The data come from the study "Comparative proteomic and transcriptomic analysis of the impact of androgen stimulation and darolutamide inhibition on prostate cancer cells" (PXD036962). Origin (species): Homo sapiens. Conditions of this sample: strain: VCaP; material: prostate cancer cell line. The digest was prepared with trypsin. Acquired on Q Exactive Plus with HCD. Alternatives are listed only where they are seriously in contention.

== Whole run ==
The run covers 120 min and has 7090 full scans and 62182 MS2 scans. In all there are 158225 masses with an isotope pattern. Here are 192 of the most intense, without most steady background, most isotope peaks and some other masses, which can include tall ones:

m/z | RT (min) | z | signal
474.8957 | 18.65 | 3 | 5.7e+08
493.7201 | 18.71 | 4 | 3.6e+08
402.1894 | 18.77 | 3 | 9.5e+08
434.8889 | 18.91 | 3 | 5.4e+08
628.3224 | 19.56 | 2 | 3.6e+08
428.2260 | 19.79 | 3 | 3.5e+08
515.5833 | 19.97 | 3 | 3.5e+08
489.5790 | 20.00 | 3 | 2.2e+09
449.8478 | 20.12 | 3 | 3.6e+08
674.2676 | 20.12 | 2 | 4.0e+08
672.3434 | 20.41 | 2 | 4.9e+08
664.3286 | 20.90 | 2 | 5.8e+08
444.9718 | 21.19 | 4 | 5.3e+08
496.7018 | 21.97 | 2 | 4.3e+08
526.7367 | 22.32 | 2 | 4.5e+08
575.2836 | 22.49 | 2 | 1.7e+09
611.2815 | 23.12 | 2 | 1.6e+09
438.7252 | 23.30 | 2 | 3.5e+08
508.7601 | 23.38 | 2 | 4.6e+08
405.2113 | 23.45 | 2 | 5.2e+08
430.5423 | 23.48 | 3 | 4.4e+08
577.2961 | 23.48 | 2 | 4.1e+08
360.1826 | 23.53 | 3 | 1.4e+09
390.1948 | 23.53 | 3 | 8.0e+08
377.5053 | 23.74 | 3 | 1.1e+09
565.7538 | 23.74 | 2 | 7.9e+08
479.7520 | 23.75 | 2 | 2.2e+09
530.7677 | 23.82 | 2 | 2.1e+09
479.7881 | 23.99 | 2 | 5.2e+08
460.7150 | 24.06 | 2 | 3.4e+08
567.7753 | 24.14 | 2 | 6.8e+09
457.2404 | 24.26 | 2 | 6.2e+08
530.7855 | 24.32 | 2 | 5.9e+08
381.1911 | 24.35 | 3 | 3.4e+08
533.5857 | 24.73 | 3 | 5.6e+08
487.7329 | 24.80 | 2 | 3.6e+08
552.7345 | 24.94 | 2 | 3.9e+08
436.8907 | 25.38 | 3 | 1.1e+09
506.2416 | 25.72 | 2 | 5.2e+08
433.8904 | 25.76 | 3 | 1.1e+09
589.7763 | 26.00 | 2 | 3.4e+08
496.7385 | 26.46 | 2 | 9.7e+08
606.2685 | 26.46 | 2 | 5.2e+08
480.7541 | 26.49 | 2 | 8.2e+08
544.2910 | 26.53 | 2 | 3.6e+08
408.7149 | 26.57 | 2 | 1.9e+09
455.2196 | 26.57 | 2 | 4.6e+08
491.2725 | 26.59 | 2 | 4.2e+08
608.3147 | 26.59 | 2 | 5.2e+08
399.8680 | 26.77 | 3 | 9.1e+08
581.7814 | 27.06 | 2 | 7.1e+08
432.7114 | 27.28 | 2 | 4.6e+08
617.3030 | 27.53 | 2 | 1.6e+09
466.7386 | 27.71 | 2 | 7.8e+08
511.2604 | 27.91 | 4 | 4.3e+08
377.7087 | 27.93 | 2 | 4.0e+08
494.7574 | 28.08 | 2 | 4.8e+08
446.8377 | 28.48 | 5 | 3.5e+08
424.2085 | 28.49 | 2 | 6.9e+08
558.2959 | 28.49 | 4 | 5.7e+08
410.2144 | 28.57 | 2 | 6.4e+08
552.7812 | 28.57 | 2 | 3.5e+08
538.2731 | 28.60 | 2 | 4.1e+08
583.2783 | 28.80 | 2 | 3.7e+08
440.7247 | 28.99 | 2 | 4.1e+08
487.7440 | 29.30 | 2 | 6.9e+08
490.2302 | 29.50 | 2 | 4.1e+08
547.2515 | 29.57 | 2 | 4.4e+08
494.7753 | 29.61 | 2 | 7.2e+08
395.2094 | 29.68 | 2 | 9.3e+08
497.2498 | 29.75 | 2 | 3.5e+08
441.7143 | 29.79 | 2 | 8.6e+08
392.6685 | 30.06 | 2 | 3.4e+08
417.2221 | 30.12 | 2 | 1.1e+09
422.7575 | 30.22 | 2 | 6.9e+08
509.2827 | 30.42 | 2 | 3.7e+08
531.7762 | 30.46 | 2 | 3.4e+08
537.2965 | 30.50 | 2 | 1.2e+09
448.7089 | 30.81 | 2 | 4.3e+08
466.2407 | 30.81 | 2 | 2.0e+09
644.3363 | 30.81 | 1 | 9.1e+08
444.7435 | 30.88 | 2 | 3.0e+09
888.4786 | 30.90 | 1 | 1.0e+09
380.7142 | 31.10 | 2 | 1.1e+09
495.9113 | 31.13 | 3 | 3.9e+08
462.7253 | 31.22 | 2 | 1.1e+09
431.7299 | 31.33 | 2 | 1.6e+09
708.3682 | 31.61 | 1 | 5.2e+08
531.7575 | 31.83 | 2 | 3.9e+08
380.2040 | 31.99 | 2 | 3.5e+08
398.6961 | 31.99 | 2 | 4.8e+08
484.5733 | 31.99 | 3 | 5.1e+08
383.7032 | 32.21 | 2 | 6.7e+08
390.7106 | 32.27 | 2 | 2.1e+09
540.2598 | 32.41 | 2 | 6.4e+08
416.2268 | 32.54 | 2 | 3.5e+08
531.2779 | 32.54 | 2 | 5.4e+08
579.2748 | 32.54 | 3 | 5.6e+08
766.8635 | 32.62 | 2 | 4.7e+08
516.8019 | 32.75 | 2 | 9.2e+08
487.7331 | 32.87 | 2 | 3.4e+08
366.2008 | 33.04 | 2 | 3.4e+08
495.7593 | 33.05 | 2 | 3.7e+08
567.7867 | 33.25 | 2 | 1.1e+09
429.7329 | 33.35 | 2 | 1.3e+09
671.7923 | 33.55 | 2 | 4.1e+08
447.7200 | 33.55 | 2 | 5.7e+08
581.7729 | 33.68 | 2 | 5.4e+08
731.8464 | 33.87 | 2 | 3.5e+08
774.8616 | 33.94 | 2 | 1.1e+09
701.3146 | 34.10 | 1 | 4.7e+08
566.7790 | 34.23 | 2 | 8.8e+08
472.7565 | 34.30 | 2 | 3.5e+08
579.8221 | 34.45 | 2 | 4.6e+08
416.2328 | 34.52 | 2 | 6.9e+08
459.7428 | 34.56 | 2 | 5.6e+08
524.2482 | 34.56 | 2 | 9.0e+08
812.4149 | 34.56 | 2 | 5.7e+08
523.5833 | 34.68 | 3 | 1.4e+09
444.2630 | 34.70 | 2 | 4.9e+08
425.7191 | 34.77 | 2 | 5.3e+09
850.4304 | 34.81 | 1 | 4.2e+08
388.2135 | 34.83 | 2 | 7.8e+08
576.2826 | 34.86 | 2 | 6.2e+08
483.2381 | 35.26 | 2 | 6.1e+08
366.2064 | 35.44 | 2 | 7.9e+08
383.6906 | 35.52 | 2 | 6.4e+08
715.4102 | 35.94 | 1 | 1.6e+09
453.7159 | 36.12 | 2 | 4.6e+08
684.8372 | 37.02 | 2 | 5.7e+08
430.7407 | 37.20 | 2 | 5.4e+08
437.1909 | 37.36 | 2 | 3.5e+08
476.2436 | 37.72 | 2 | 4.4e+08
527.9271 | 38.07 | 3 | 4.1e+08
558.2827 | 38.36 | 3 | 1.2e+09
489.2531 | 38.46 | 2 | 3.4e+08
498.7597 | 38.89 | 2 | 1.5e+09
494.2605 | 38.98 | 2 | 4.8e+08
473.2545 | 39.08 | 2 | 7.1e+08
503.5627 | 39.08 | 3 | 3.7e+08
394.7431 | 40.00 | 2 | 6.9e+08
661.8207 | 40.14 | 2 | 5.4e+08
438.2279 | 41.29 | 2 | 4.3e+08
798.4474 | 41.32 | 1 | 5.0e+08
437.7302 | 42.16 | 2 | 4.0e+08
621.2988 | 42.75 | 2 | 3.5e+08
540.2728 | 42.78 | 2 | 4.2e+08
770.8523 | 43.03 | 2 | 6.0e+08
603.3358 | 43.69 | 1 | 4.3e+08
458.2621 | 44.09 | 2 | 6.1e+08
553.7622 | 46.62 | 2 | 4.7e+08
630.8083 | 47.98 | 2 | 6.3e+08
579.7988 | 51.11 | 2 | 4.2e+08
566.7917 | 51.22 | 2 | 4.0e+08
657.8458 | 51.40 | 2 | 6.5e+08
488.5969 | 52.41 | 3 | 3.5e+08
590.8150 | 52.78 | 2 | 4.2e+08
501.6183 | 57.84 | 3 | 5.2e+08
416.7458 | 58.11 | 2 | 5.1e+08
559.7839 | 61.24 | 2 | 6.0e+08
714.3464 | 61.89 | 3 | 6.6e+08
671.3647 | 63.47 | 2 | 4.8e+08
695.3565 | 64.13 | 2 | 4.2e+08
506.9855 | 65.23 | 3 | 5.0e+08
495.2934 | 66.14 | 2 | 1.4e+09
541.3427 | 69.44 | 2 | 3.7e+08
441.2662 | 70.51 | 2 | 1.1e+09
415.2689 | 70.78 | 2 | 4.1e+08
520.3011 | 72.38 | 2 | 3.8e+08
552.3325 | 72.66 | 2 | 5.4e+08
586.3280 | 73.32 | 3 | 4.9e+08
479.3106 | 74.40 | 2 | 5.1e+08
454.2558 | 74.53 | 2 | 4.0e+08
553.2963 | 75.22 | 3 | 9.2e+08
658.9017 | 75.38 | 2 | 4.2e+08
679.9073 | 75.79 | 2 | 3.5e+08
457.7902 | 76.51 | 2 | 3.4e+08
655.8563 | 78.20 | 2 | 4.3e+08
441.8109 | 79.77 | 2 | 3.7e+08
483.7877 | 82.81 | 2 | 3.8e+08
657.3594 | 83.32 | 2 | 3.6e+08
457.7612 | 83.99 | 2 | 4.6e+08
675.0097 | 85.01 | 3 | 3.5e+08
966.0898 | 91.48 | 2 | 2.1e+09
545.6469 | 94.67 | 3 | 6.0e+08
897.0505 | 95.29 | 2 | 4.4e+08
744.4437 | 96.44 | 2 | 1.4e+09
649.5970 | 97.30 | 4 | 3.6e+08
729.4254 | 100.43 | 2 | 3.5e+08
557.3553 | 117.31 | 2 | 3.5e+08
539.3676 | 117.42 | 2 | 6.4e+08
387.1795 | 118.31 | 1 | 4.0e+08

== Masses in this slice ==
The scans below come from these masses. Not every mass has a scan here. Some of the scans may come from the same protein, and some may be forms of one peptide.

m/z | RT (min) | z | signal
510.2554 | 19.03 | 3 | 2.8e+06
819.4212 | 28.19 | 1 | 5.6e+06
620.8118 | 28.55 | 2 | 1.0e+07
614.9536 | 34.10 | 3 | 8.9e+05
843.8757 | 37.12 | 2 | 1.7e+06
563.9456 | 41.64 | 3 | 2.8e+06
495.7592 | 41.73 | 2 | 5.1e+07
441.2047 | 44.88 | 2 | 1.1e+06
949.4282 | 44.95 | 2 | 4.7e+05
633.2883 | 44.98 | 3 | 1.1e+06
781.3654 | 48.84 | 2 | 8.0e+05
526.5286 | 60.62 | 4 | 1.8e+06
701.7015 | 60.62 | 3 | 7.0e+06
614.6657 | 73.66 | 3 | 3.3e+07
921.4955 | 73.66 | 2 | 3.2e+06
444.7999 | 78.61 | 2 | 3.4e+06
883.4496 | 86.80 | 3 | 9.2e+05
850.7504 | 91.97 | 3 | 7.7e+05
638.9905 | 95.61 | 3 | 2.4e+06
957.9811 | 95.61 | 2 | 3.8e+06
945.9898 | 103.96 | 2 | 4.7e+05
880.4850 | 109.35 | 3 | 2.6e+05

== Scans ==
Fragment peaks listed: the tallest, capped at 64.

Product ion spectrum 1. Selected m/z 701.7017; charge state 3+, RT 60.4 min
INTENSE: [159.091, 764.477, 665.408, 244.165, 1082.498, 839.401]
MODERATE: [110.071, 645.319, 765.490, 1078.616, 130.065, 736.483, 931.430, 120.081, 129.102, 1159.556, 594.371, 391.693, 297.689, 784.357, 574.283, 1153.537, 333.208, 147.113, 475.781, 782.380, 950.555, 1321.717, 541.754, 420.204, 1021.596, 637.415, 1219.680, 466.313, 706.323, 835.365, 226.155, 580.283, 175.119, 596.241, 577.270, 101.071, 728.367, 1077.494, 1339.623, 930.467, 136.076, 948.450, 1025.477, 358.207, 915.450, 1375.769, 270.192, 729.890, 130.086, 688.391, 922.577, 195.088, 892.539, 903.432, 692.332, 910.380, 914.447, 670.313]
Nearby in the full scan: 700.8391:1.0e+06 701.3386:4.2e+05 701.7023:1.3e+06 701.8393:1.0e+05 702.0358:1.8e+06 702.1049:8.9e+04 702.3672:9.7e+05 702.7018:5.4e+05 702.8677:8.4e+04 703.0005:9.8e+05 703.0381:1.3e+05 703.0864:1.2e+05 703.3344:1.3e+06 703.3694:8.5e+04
What each peak is: y1 147.11, y2 244.17, y3 358.21, y5 574.28, y6 645.32, y7 782.38, y7²⁺ 391.69, y8 839.40, y8²⁺ 420.20, y9 1025.48, y10 1082.50, y10²⁺ 541.75, y11 1153.54, y11²⁺ 577.27, y12 1339.62, y12²⁺ 670.31, b2 270.19, b4 466.31, b5 594.37, b5²⁺ 297.69, b6 665.41, b6²⁺ 333.21, b7 764.48, b8 950.56, b8²⁺ 475.78, b9 1021.60, b10 1078.62, b12 1321.72, b13²⁺ 729.89, b17²⁺ 930.47, y1-H2O 129.10, y1-NH3 130.09, y2-H2O 226.16, b3-H2O²⁺ 175.12, a6 637.42, a7 736.48, GH internal 195.09, imm. Q 101.07, imm. H 110.07, imm. W 159.09
Sequence: RIPVQAVWAGWGHASENPK
ID confidence: very strong
Close rivals: none close
Source protein: Acetyl-CoA carboxylase 1 (ACACA, Q13085) (or a close relative)

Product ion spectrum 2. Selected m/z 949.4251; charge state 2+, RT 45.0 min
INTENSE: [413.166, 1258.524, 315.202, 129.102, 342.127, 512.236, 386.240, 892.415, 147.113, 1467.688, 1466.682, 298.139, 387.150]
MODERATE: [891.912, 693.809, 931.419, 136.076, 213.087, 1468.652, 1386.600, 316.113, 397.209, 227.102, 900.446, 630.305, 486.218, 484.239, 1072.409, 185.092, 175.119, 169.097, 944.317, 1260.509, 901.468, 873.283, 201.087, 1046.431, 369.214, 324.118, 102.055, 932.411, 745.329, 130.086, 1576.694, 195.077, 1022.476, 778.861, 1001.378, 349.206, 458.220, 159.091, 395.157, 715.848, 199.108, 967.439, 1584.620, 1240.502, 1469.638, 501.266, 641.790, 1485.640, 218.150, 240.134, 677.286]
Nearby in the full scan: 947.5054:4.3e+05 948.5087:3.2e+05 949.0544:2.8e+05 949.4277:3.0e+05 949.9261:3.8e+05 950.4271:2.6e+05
What each peak is: y1 147.11, y2 218.15, y3 315.20, y4 386.24, y5 501.27, y6 630.31, y7 745.33, y8 931.42, y9 1046.43, y11 1258.52, y12 1386.60, y12²⁺ 693.81, y14²⁺ 778.86, y16²⁺ 891.91, b2 213.09, b3 342.13, b4 413.17, b5 512.24, b9 967.44, y1-H2O 129.10, y1-NH3 130.09, y4-NH3 369.21, y5-NH3 484.24, y11-H2O 1240.50, y13-H2O 1467.69, y13-NH3 1468.65, b2-H2O 195.08, b3-H2O 324.12, b4-H2O 395.16, a2 185.09, AP internal 169.10, PE-CO internal 199.11, EA internal 201.09, PE internal 227.10, APA internal 240.13, PEA internal 298.14, EDA internal 316.11, PEAV internal 397.21, imm. E 102.06, imm. W 159.09, y16²⁺+i 892.42
Sequence: DPEAVKPDDWDEDAPAK
ID confidence: very strong
Close rivals: none close
Source protein: Calnexin (CANX, P27824)

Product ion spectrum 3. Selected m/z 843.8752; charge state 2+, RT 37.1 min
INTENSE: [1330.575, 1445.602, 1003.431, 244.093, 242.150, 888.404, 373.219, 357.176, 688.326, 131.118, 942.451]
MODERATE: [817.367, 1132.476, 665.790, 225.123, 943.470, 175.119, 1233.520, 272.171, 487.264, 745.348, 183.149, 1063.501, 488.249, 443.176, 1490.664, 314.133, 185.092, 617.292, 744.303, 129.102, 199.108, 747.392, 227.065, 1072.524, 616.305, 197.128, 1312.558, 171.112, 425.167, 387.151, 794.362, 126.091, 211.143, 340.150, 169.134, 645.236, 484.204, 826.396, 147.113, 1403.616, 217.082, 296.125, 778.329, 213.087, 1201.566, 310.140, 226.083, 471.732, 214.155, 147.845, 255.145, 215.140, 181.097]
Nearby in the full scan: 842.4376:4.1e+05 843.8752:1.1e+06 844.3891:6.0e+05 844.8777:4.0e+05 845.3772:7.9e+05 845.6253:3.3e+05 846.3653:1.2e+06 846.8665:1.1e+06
What each peak is: y1 175.12, y2 272.17, y3 373.22, y4 488.25, y5 617.29, y6 688.33, y7 817.37, y8 888.40, y9 1003.43, y10 1132.48, y11 1233.52, y12 1330.58, y12²⁺ 665.79, y13 1445.60, b2 242.15, b3 357.18, y2-NH3 255.15, y12-H2O 1312.56, y14-H2O²⁺ 778.33, b2-NH3 225.12, b3-NH3 340.15, a2 214.16, PT-CO internal 171.11, PT-H2O internal 181.10, DP-CO internal 185.09, PT internal 199.11, DP internal 213.09, DT internal 217.08, QD internal 244.09, DPT-H2O internal 296.13, DPT internal 314.13, DAEA internal 387.15, DPTE internal 443.18
Sequence: IQDPTEDAEAEDTPR
ID confidence: very strong
Close rivals: none close
Source protein: Histone-lysine N-methyltransferase NSD2 (NSD2, O96028)

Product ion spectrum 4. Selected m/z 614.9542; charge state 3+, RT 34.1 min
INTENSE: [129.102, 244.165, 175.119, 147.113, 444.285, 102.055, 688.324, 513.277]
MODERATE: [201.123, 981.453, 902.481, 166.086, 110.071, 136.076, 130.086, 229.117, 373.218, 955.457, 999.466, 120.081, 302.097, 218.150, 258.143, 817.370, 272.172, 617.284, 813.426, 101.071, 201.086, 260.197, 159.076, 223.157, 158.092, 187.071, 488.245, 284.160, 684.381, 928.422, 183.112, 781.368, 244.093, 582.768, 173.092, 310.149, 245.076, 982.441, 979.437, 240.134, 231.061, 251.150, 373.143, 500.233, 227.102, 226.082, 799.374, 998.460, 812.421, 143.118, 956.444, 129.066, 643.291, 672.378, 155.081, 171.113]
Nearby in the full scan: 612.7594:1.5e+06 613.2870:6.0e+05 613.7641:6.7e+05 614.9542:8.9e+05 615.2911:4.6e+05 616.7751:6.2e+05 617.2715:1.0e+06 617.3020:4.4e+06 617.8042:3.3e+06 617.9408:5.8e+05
Compared with scan 3, the neutral mass is about 156.10 Da heavier. The peaks in common include that scan's y1, y2, y3, y4, y5, y6 and y7. Moved by the same mass: that scan's b3 to 513.28 (b4 here).
What each peak is: y1 175.12, y2 272.17, y3 373.22, y4 488.25, y5 617.28, y6 688.32, y7 817.37, b4 513.28, y1-NH3 158.09, imm. Q 101.07, imm. E 102.06
Sequence: RIQDPTEDAEAEDTPR
ID confidence: very strong
Close rivals: none close
Source protein: Histone-lysine N-methyltransferase NSD2 (NSD2, O96028)

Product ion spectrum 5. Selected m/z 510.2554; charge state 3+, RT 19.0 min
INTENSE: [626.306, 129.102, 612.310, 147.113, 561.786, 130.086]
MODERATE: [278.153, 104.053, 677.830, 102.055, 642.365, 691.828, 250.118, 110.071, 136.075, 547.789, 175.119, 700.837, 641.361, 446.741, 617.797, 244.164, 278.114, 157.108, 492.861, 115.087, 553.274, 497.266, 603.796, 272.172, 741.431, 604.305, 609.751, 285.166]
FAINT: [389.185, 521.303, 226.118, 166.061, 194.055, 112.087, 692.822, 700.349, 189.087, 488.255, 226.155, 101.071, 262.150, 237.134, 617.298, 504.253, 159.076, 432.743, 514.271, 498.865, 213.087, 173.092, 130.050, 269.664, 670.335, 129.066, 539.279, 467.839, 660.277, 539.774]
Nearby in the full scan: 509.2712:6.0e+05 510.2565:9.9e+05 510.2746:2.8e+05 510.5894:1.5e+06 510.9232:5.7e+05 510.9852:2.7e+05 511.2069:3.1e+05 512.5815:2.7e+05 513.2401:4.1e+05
What each peak is: y1 147.11, y2 278.15, b2 285.17, b4²⁺ 269.66, b7²⁺ 446.74, b8²⁺ 497.27, b9²⁺ 561.79, b10²⁺ 626.31, b11²⁺ 691.83, y1-H2O 129.10, y1-NH3 130.09, y3-H2O 389.19, y11-H2O²⁺ 677.83, b8-H2O²⁺ 488.26, b9-NH3²⁺ 553.27, b10-H2O²⁺ 617.30, b10-NH3²⁺ 617.80, prec-H2O³⁺ 504.25, QP internal 226.12, imm. Q 101.07, imm. E 102.06, imm. M 104.05, imm. R-NH3 112.09
Sequence: RQPRPQETEEMK
ID confidence: very strong
Close rivals: none close
Source protein: Torsin-1A-interacting protein 1 (TOR1AIP1, Q5JTV8)

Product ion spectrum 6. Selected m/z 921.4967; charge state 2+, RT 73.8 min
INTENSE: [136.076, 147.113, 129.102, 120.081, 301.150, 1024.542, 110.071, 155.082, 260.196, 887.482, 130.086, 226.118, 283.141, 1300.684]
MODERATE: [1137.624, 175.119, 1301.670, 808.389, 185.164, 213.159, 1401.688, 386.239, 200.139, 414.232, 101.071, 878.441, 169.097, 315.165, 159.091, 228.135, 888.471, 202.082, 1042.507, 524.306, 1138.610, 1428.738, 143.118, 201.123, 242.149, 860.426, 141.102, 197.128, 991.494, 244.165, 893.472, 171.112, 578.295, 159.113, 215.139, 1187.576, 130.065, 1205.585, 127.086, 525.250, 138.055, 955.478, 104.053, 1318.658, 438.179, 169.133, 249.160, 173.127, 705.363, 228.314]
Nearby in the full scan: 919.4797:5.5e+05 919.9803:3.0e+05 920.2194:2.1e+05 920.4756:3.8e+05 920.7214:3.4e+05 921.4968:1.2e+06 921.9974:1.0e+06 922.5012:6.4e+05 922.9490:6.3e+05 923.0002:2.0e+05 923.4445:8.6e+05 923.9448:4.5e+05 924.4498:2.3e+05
What each peak is: y1 147.11, y2 260.20, y4 524.31, y7 887.48, y8 1024.54, y9 1137.62, y10 1300.68, y11 1428.74, b3 301.15, b4 414.23, b6 705.36, b8 955.48, b10 1205.59, b11 1318.66, y1-H2O 129.10, y1-NH3 130.09, b2-H2O 169.10, b3-H2O 283.14, b10-H2O 1187.58, b12-H2O 1401.69, a2 159.11, a4 386.24, LT-H2O internal 197.13, NL-CO internal 200.14, SN internal 202.08, LT internal 215.14, NL internal 228.14, LQ internal 242.15, SNL internal 315.17, imm. Q 101.07, imm. H 110.07, imm. Y 136.08
Sequence: VSNLQYLHSYLTYIK
ID confidence: very strong
Close rivals: none close
Source protein: Signal recognition particle subunit SRP68 (SRP68, Q9UHB9)

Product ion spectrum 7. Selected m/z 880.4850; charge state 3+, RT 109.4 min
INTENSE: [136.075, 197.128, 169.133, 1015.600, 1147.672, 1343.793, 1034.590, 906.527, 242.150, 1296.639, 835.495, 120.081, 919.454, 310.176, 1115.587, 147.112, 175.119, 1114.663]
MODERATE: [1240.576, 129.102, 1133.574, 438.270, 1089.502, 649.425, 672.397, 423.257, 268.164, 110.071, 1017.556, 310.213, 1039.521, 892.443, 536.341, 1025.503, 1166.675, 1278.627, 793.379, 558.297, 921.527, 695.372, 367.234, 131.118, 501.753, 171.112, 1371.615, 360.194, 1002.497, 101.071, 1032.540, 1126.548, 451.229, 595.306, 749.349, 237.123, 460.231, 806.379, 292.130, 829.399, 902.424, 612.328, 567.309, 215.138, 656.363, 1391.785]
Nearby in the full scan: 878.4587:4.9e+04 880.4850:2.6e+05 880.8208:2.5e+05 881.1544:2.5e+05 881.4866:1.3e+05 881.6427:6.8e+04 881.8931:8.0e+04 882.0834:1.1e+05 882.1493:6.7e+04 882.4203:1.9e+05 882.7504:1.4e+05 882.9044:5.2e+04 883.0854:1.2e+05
What each peak is: y1 147.11, y2 310.18, y3 423.26, y4 536.34, y5 649.43, y7 835.50, y8 906.53, y9 1034.59, y10 1147.67, y12 1343.79, y12²⁺ 672.40, b7 749.35, b8 806.38, b9 919.45, b9²⁺ 460.23, b10 1032.54, b11 1133.57, b11²⁺ 567.31, b12 1296.64, y1-H2O 129.10, y9-NH3 1017.56, b9-NH3 902.42, b9-H2O²⁺ 451.23, b11-H2O 1115.59, b11-H2O²⁺ 558.30, b12-H2O 1278.63, PV-CO internal 169.13, GL internal 171.11, PV internal 197.13, LT internal 215.14, LQ internal 242.15, PVL internal 310.21, PVLQ internal 438.27, imm. Q 101.07, imm. H 110.07, imm. Y 136.08
Sequence: [-17.0265]-QKHDGTVGLLTYPVLQAADILLYK
ID confidence: very strong
Close rivals: none close
Source protein: Tryptophan--tRNA ligase, mitochondrial (WARS2, Q9UGM6)

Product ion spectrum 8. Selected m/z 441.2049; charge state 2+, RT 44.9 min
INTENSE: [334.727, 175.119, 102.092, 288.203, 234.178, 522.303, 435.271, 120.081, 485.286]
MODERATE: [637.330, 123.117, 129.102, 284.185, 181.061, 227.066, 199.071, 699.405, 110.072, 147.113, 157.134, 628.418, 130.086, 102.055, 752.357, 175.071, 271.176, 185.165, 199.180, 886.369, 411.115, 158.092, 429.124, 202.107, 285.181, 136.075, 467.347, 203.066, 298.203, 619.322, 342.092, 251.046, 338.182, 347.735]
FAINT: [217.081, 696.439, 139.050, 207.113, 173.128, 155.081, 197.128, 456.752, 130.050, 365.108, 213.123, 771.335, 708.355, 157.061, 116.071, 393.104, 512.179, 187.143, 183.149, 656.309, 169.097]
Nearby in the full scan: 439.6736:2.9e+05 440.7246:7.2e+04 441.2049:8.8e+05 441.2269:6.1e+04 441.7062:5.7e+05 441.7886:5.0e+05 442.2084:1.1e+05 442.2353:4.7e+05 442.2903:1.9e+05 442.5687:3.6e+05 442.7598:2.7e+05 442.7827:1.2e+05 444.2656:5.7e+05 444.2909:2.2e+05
What each peak is: y1 175.12, y2 288.20, y3 435.27, y4 522.30, y5 637.33, y6 752.36, y1-NH3 158.09, y2-NH3 271.18, y5-H2O 619.32, b2-H2O 227.07, b3-H2O 342.09, b4-H2O 429.12, a1 102.06, a2 217.08, imm. F 120.08
Sequence: EDDSFLR
ID confidence: very strong
Close rivals: none close
Source protein: DNA-directed RNA polymerase I subunit RPA2 (POLR1B, Q9H9Y6)

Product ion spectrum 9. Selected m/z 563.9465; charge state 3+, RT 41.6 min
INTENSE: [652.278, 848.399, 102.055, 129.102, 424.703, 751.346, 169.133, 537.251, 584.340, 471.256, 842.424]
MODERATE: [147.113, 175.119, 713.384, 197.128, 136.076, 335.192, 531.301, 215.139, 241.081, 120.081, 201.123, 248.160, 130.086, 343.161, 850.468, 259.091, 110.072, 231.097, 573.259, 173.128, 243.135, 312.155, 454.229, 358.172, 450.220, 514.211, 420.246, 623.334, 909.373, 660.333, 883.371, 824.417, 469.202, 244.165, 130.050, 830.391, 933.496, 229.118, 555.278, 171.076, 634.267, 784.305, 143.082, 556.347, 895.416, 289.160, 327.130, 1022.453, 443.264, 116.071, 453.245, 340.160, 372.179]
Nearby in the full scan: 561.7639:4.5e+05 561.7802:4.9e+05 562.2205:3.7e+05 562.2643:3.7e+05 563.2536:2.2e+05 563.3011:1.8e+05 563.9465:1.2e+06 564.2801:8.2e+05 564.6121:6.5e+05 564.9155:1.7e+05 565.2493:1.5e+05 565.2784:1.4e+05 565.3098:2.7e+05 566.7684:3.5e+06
What each peak is: y1 147.11, y2 248.16, y3 335.19, y4 450.22, y5 537.25, y6 652.28, y7 751.35, y8 848.40, y8²⁺ 424.70, b3 358.17, b4 471.26, b5 584.34, b6 713.38, b7 842.42, y1-H2O 129.10, y1-NH3 130.09, y2-NH3²⁺ 116.07, y6-H2O 634.27, y8-H2O 830.39, b3-H2O 340.16, b3-NH3²⁺ 171.08, b4-H2O 453.25, b4-NH3 454.23, b7-H2O 824.42, a4 443.26, a5 556.35, PV-CO internal 169.13, PV internal 197.13, DI-CO internal 201.12, LE-CO internal 215.14, DI internal 229.12, EE-CO internal 231.10, EE-H2O internal 241.08, LE internal 243.14, EE internal 259.09, PVD internal 312.16, NDI internal 343.16, LEE internal 372.18, PVDSD internal 514.21, imm. E 102.06
Sequence: KNDILEEPVDSDSTK
ID confidence: very strong
Close rivals: none close
Source protein: Zinc finger protein 644 (ZNF644, Q9H582)

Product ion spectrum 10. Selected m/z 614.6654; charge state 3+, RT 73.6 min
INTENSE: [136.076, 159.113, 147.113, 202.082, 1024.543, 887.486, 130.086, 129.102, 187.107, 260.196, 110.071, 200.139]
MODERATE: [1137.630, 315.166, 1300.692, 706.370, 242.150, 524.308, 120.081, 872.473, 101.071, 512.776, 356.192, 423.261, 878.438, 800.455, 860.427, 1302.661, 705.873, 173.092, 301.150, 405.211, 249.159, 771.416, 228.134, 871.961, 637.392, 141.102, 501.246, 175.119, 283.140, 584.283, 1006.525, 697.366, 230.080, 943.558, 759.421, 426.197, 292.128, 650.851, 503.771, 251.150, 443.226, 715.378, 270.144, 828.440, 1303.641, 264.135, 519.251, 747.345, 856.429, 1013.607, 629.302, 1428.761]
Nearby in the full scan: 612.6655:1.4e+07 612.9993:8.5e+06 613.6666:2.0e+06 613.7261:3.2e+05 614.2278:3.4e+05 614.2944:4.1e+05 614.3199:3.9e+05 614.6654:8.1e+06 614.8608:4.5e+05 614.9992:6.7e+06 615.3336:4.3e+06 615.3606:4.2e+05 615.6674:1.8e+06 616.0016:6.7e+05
Same neutral mass as scan 6, in a different charge state and at about the same time. The peaks in common include that scan's y1, y2, y4, y7, y8, y9, y10 and y11.
What each peak is: y1 147.11, y2 260.20, y3 423.26, y4 524.31, y5 637.39, y6 800.46, y7 887.49, y8 1024.54, y8²⁺ 512.78, y9 1137.63, y10 1300.69, y10²⁺ 650.85, y11 1428.76, y12²⁺ 771.42, y13²⁺ 828.44, y14²⁺ 871.96, b2 187.11, b3 301.15, y1-H2O 129.10, y1-NH3 130.09, y8-H2O²⁺ 503.77, y11-H2O²⁺ 705.87, y11-NH3²⁺ 706.37, b3-H2O 283.14, a2 159.11, NL-CO internal 200.14, SN internal 202.08, NL internal 228.13, LQ internal 242.15, LH internal 251.15, QY-CO internal 264.14, QY internal 292.13, SNL internal 315.17, NLQ internal 356.19, LQY internal 405.21, SNLQ internal 443.23, YLHS internal 501.25, imm. Q 101.07, imm. H 110.07, imm. Y 136.08
Sequence: VSNLQYLHSYLTYIK
ID confidence: very strong
Close rivals: none close
Source protein: Signal recognition particle subunit SRP68 (SRP68, Q9UHB9)

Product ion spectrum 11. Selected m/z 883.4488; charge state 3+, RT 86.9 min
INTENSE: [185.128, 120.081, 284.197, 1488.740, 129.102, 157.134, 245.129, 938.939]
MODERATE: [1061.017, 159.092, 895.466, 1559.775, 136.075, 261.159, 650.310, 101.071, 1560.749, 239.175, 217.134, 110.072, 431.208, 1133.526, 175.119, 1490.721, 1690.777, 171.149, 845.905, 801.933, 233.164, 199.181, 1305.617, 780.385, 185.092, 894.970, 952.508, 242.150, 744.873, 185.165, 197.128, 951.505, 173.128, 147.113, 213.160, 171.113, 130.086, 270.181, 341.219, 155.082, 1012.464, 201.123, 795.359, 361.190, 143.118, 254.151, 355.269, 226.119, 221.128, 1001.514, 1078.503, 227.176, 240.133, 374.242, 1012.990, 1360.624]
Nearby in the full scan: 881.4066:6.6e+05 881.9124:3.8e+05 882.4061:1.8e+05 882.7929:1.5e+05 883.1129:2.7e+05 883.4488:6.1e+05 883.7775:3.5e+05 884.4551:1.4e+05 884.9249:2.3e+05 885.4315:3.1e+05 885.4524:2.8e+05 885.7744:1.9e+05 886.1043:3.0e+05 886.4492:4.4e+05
What each peak is: y1 147.11, y5 650.31, y12 1488.74, y12²⁺ 744.87, y13 1559.78, y13²⁺ 780.39, y14 1690.78, y14²⁺ 845.91, y15²⁺ 938.94, y16²⁺ 1012.46, y17²⁺ 1061.02, b2 185.13, b3 284.20, y1-H2O 129.10, y1-NH3 130.09, a2 157.13, AV-CO internal 143.12, AV internal 171.11, SP internal 185.09, VL-CO internal 185.17, VL internal 213.16, PF-CO internal 217.13, PF internal 245.13, AVV internal 270.18, PFW internal 431.21, imm. F 120.08, imm. Y 136.08, imm. W 159.09
Sequence: LAVVGSPFWMAPEVLRDEPYNEK with an M+1 precursor
ID confidence: strong
Close rivals: none close
Source protein: Dual specificity testis-specific protein kinase 2 (TESK2, Q96S53)

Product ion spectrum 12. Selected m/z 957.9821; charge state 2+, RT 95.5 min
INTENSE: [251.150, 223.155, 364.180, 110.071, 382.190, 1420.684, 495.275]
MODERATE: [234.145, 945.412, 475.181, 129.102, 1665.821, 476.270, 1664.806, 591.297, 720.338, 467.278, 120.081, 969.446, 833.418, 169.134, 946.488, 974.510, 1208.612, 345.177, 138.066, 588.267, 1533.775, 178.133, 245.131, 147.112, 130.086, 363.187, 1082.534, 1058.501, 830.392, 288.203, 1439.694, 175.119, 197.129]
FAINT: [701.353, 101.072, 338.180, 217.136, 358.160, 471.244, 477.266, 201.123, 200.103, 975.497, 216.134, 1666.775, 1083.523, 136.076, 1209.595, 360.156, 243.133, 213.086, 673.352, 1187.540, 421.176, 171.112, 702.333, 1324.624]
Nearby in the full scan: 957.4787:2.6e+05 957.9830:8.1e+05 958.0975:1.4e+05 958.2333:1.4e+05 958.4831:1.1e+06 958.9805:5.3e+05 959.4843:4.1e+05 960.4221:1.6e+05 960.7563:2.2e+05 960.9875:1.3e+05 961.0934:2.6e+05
What each peak is: y1 147.11, y2 234.15, y3 363.19, y4 476.27, y5 591.30, y6 720.34, y7 833.42, y10 1208.61, y12 1420.68, y13 1533.78, y14 1664.81, b2 251.15, b3 382.19, b4 495.28, b8 969.45, b9 1082.53, b12 1439.69, y1-H2O 129.10, y1-NH3 130.09, y2-H2O 216.13, y3-H2O 345.18, y6-H2O 702.33, b3-H2O 364.18, b4-H2O 477.27, a2 223.16, a4 467.28, PD internal 213.09, LM-CO internal 217.14, LE internal 243.13, LM internal 245.13, LED internal 358.16, PDF internal 360.16, DLLE internal 471.24, PDFD internal 475.18, PDFDL internal 588.27, PDFDLL internal 701.35, imm. H 110.07, imm. F 120.08, y14+i 1665.82
Sequence: HLMLPDFDLLEDIESK
ID confidence: very strong
Close rivals: none close
Source protein: X-ray repair cross-complementing protein 5 (XRCC5, P13010)

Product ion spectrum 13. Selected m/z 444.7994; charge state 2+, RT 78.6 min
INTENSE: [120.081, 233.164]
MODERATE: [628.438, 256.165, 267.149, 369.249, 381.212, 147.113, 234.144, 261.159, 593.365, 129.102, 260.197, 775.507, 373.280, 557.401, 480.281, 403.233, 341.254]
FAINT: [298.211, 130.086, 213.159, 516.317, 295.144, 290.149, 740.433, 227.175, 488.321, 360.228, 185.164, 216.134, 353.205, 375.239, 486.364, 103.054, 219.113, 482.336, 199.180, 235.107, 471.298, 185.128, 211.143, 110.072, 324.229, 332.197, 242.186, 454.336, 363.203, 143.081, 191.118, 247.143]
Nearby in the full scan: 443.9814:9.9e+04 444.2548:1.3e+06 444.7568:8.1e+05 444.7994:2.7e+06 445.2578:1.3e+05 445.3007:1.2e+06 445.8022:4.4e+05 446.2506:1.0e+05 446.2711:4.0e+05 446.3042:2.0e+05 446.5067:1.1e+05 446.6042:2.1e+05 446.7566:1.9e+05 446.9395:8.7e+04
What each peak is: y1 147.11, y2 260.20, y3 373.28, y4 486.36, y5 557.40, y6 628.44, y7 775.51, b2 261.16, b3 332.20, b4 403.23, b5 516.32, y1-H2O 129.10, y1-NH3 130.09, y2-H2O 242.19, a2 233.16, a4 375.24, a5 488.32, AA internal 143.08, AL internal 185.13, FA-CO internal 191.12, LL-CO internal 199.18, FA internal 219.11, LL internal 227.18, AAL internal 256.17, FAA internal 290.15, ALL internal 298.21, AALL internal 369.25, imm. F 120.08
Sequence: LFAALLIK
ID confidence: very strong
Close rivals: none close
Source protein: Brefeldin A-inhibited guanine nucleotide-exchange protein 1 (ARFGEF1, Q9Y6D6)
Likely co-fragmented peptide: FFLVFSK (2+, m/z 444.26): y2 234.14, b2 295.14, y3 381.21, y4 480.28, y5 593.37, y6 740.43

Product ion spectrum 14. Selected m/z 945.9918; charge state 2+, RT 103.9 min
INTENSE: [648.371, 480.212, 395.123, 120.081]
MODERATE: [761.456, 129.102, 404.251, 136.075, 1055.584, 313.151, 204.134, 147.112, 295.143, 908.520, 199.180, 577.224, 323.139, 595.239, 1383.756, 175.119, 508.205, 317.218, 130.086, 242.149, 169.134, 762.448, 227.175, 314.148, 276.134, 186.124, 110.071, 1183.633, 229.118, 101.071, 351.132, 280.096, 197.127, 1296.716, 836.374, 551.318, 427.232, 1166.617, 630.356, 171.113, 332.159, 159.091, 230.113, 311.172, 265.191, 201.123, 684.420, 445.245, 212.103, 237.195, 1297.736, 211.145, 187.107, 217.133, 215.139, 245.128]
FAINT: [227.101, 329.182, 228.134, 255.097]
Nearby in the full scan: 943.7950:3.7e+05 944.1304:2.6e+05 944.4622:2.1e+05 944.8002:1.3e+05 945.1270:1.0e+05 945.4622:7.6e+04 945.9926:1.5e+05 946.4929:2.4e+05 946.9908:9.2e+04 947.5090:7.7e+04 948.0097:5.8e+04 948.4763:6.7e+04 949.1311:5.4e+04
What each peak is: y1 147.11, y2 204.13, y3 317.22, y4 404.25, y5 551.32, y6 648.37, y7 761.46, y8 908.52, y9 1055.58, y10 1183.63, y11 1296.72, y12 1383.76, b2 280.10, b3 395.12, b4 508.21, b5 595.24, b7 836.37, y1-H2O 129.10, y1-NH3 130.09, y2-H2O 186.12, y2-NH3 187.11, y6-H2O 630.36, y10-NH3 1166.62, b5-H2O 577.22, a4 480.21, LG internal 171.11, IS internal 201.12, LP internal 211.15, PF-CO internal 217.13, DI internal 229.12, LQ internal 242.15, PF internal 245.13, QF internal 276.13, FF internal 295.14, SLQ-H2O internal 311.17, PFS-H2O internal 314.15, SLQ internal 329.18, PFS internal 332.16, LPFS internal 445.25, imm. Q 101.07, imm. F 120.08
Sequence: KC[+47.9847]DISLQFFLPFSLGK
ID confidence: weak
Close rivals: none close
Source protein: X-ray repair cross-complementing protein 5 (XRCC5, P13010), if the peptide is right

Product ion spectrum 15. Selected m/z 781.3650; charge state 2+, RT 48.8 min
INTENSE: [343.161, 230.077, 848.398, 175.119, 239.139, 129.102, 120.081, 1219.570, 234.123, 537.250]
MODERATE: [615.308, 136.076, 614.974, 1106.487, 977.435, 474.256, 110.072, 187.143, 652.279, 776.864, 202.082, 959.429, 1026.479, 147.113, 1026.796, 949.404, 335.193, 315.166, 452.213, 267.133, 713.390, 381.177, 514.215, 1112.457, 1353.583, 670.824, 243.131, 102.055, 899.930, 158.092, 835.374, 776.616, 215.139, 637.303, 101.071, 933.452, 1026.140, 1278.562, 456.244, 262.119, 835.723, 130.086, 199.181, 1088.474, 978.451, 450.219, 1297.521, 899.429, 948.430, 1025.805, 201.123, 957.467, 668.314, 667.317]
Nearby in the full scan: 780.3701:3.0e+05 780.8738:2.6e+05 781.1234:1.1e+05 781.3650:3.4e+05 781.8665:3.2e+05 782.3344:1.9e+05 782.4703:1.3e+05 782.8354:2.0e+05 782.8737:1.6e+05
Against scan 9, the neutral mass is about 128.10 Da lighter. The peaks in common include scan 9's y1, y3, y4, y5, y6 and y8. Moved by the same mass: scan 9's b4 to 343.16 (b3 here), b5 to 456.24 (b4 here).
What each peak is: y1 147.11, y3 335.19, y4 450.22, y5 537.25, y6 652.28, y8 848.40, y9 977.44, y10 1106.49, y11 1219.57, b2 230.08, b3 343.16, b4 456.24, y1-H2O 129.10, y1-NH3 130.09, y9-H2O 959.43, y10-H2O 1088.47, a2 202.08, a3 315.17, LE-CO internal 215.14, LE internal 243.13, PVDSD internal 514.22, imm. E 102.06
Sequence: NDILEEPVDSDSTK
ID confidence: very strong
Close rivals: none close
Source protein: Zinc finger protein 644 (ZNF644, Q9H582)

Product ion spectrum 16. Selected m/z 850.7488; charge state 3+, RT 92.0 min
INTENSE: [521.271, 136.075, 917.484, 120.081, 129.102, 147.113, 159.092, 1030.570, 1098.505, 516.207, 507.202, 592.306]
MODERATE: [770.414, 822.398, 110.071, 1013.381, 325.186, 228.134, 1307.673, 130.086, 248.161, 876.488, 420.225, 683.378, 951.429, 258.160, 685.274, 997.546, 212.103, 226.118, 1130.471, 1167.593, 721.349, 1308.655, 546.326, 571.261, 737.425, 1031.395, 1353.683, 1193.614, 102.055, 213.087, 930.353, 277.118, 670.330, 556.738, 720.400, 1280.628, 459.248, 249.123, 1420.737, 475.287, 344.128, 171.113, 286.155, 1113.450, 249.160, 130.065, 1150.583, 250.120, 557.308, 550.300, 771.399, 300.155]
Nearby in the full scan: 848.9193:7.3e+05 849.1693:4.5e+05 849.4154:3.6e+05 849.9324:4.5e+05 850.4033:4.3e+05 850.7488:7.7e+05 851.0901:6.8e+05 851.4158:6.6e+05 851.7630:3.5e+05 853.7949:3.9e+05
What each peak is: y1 147.11, y2 248.16, y4 475.29, y5 546.33, y6 683.38, y7 770.41, y8 917.48, y8²⁺ 459.25, y9 1030.57, y10 1193.61, y11 1307.67, y12 1420.74, b6 685.27, b8 930.35, b9 1031.40, b9²⁺ 516.21, b10 1130.47, y1-H2O 129.10, y1-NH3 130.09, b9-H2O 1013.38, b9-H2O²⁺ 507.20, b10-NH3 1113.45, b10-H2O²⁺ 556.74, a1 102.06, LN internal 228.13, imm. H 110.07, imm. F 120.08, imm. Y 136.08
Sequence: EENKSD[-18.0106]MNTVLNYIFSHAQVTK
ID confidence: very weak
Close rivals: EENKS[-18.0106]DMNTVLNYIFSHAQVTK - very weak; E[-18.0106]ENKSDMNTVLNYIFSHAQVTK - very weak; EE[-18.0106]NKSDMNTVLNYIFSHAQVTK - very weak
The doubt is over which residue is modified.
Source protein: Acetyl-CoA carboxylase 1 (ACACA, Q13085), if the peptide is right

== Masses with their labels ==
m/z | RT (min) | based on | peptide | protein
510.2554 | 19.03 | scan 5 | RQPRPQETEEMK | TOR1AIP1
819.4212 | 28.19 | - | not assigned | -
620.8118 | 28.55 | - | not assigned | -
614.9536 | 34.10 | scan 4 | RIQDPTEDAEAEDTPR | NSD2
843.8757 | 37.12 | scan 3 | IQDPTEDAEAEDTPR | NSD2
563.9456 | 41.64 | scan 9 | KNDILEEPVDSDSTK | ZNF644
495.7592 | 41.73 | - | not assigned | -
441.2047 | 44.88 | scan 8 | EDDSFLR | POLR1B
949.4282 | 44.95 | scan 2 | DPEAVKPDDWDEDAPAK | CANX
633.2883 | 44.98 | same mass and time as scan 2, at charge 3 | DPEAVKPDDWDEDAPAK | CANX
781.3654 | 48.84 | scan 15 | NDILEEPVDSDSTK | ZNF644
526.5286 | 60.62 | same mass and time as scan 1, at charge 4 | RIPVQAVWAGWGHASENPK | ACACA (or a close relative)
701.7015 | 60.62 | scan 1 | RIPVQAVWAGWGHASENPK | ACACA (or a close relative)
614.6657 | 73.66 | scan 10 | VSNLQYLHSYLTYIK | SRP68
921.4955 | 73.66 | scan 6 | VSNLQYLHSYLTYIK | SRP68
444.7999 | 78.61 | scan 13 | LFAALLIK | ARFGEF1
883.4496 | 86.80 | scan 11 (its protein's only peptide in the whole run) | LAVVGSPFWMAPEVLRDEPYNEK with an M+1 precursor | TESK2 (rests on one peptide)
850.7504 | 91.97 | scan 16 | EENKSD[-18.0106]MNTVLNYIFSHAQVTK (only a guess) | ACACA, if the peptide is right
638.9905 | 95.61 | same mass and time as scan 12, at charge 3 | HLMLPDFDLLEDIESK | XRCC5
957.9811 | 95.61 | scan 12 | HLMLPDFDLLEDIESK | XRCC5
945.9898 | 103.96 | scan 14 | KC[+47.9847]DISLQFFLPFSLGK (only a guess) | XRCC5, if the peptide is right
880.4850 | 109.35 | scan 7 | [-17.0265]-QKHDGTVGLLTYPVLQAADILLYK | WARS2

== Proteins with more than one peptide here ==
- Scans 3 and 4: 2 peptides of Histone-lysine N-methyltransferase NSD2 (NSD2, O96028). These scans cover residues 531-546 of its 1365 residues.
- Scans 9 and 15: 2 peptides of Zinc finger protein 644 (ZNF644, Q9H582). These scans cover residues 627-641 of its 1327 residues.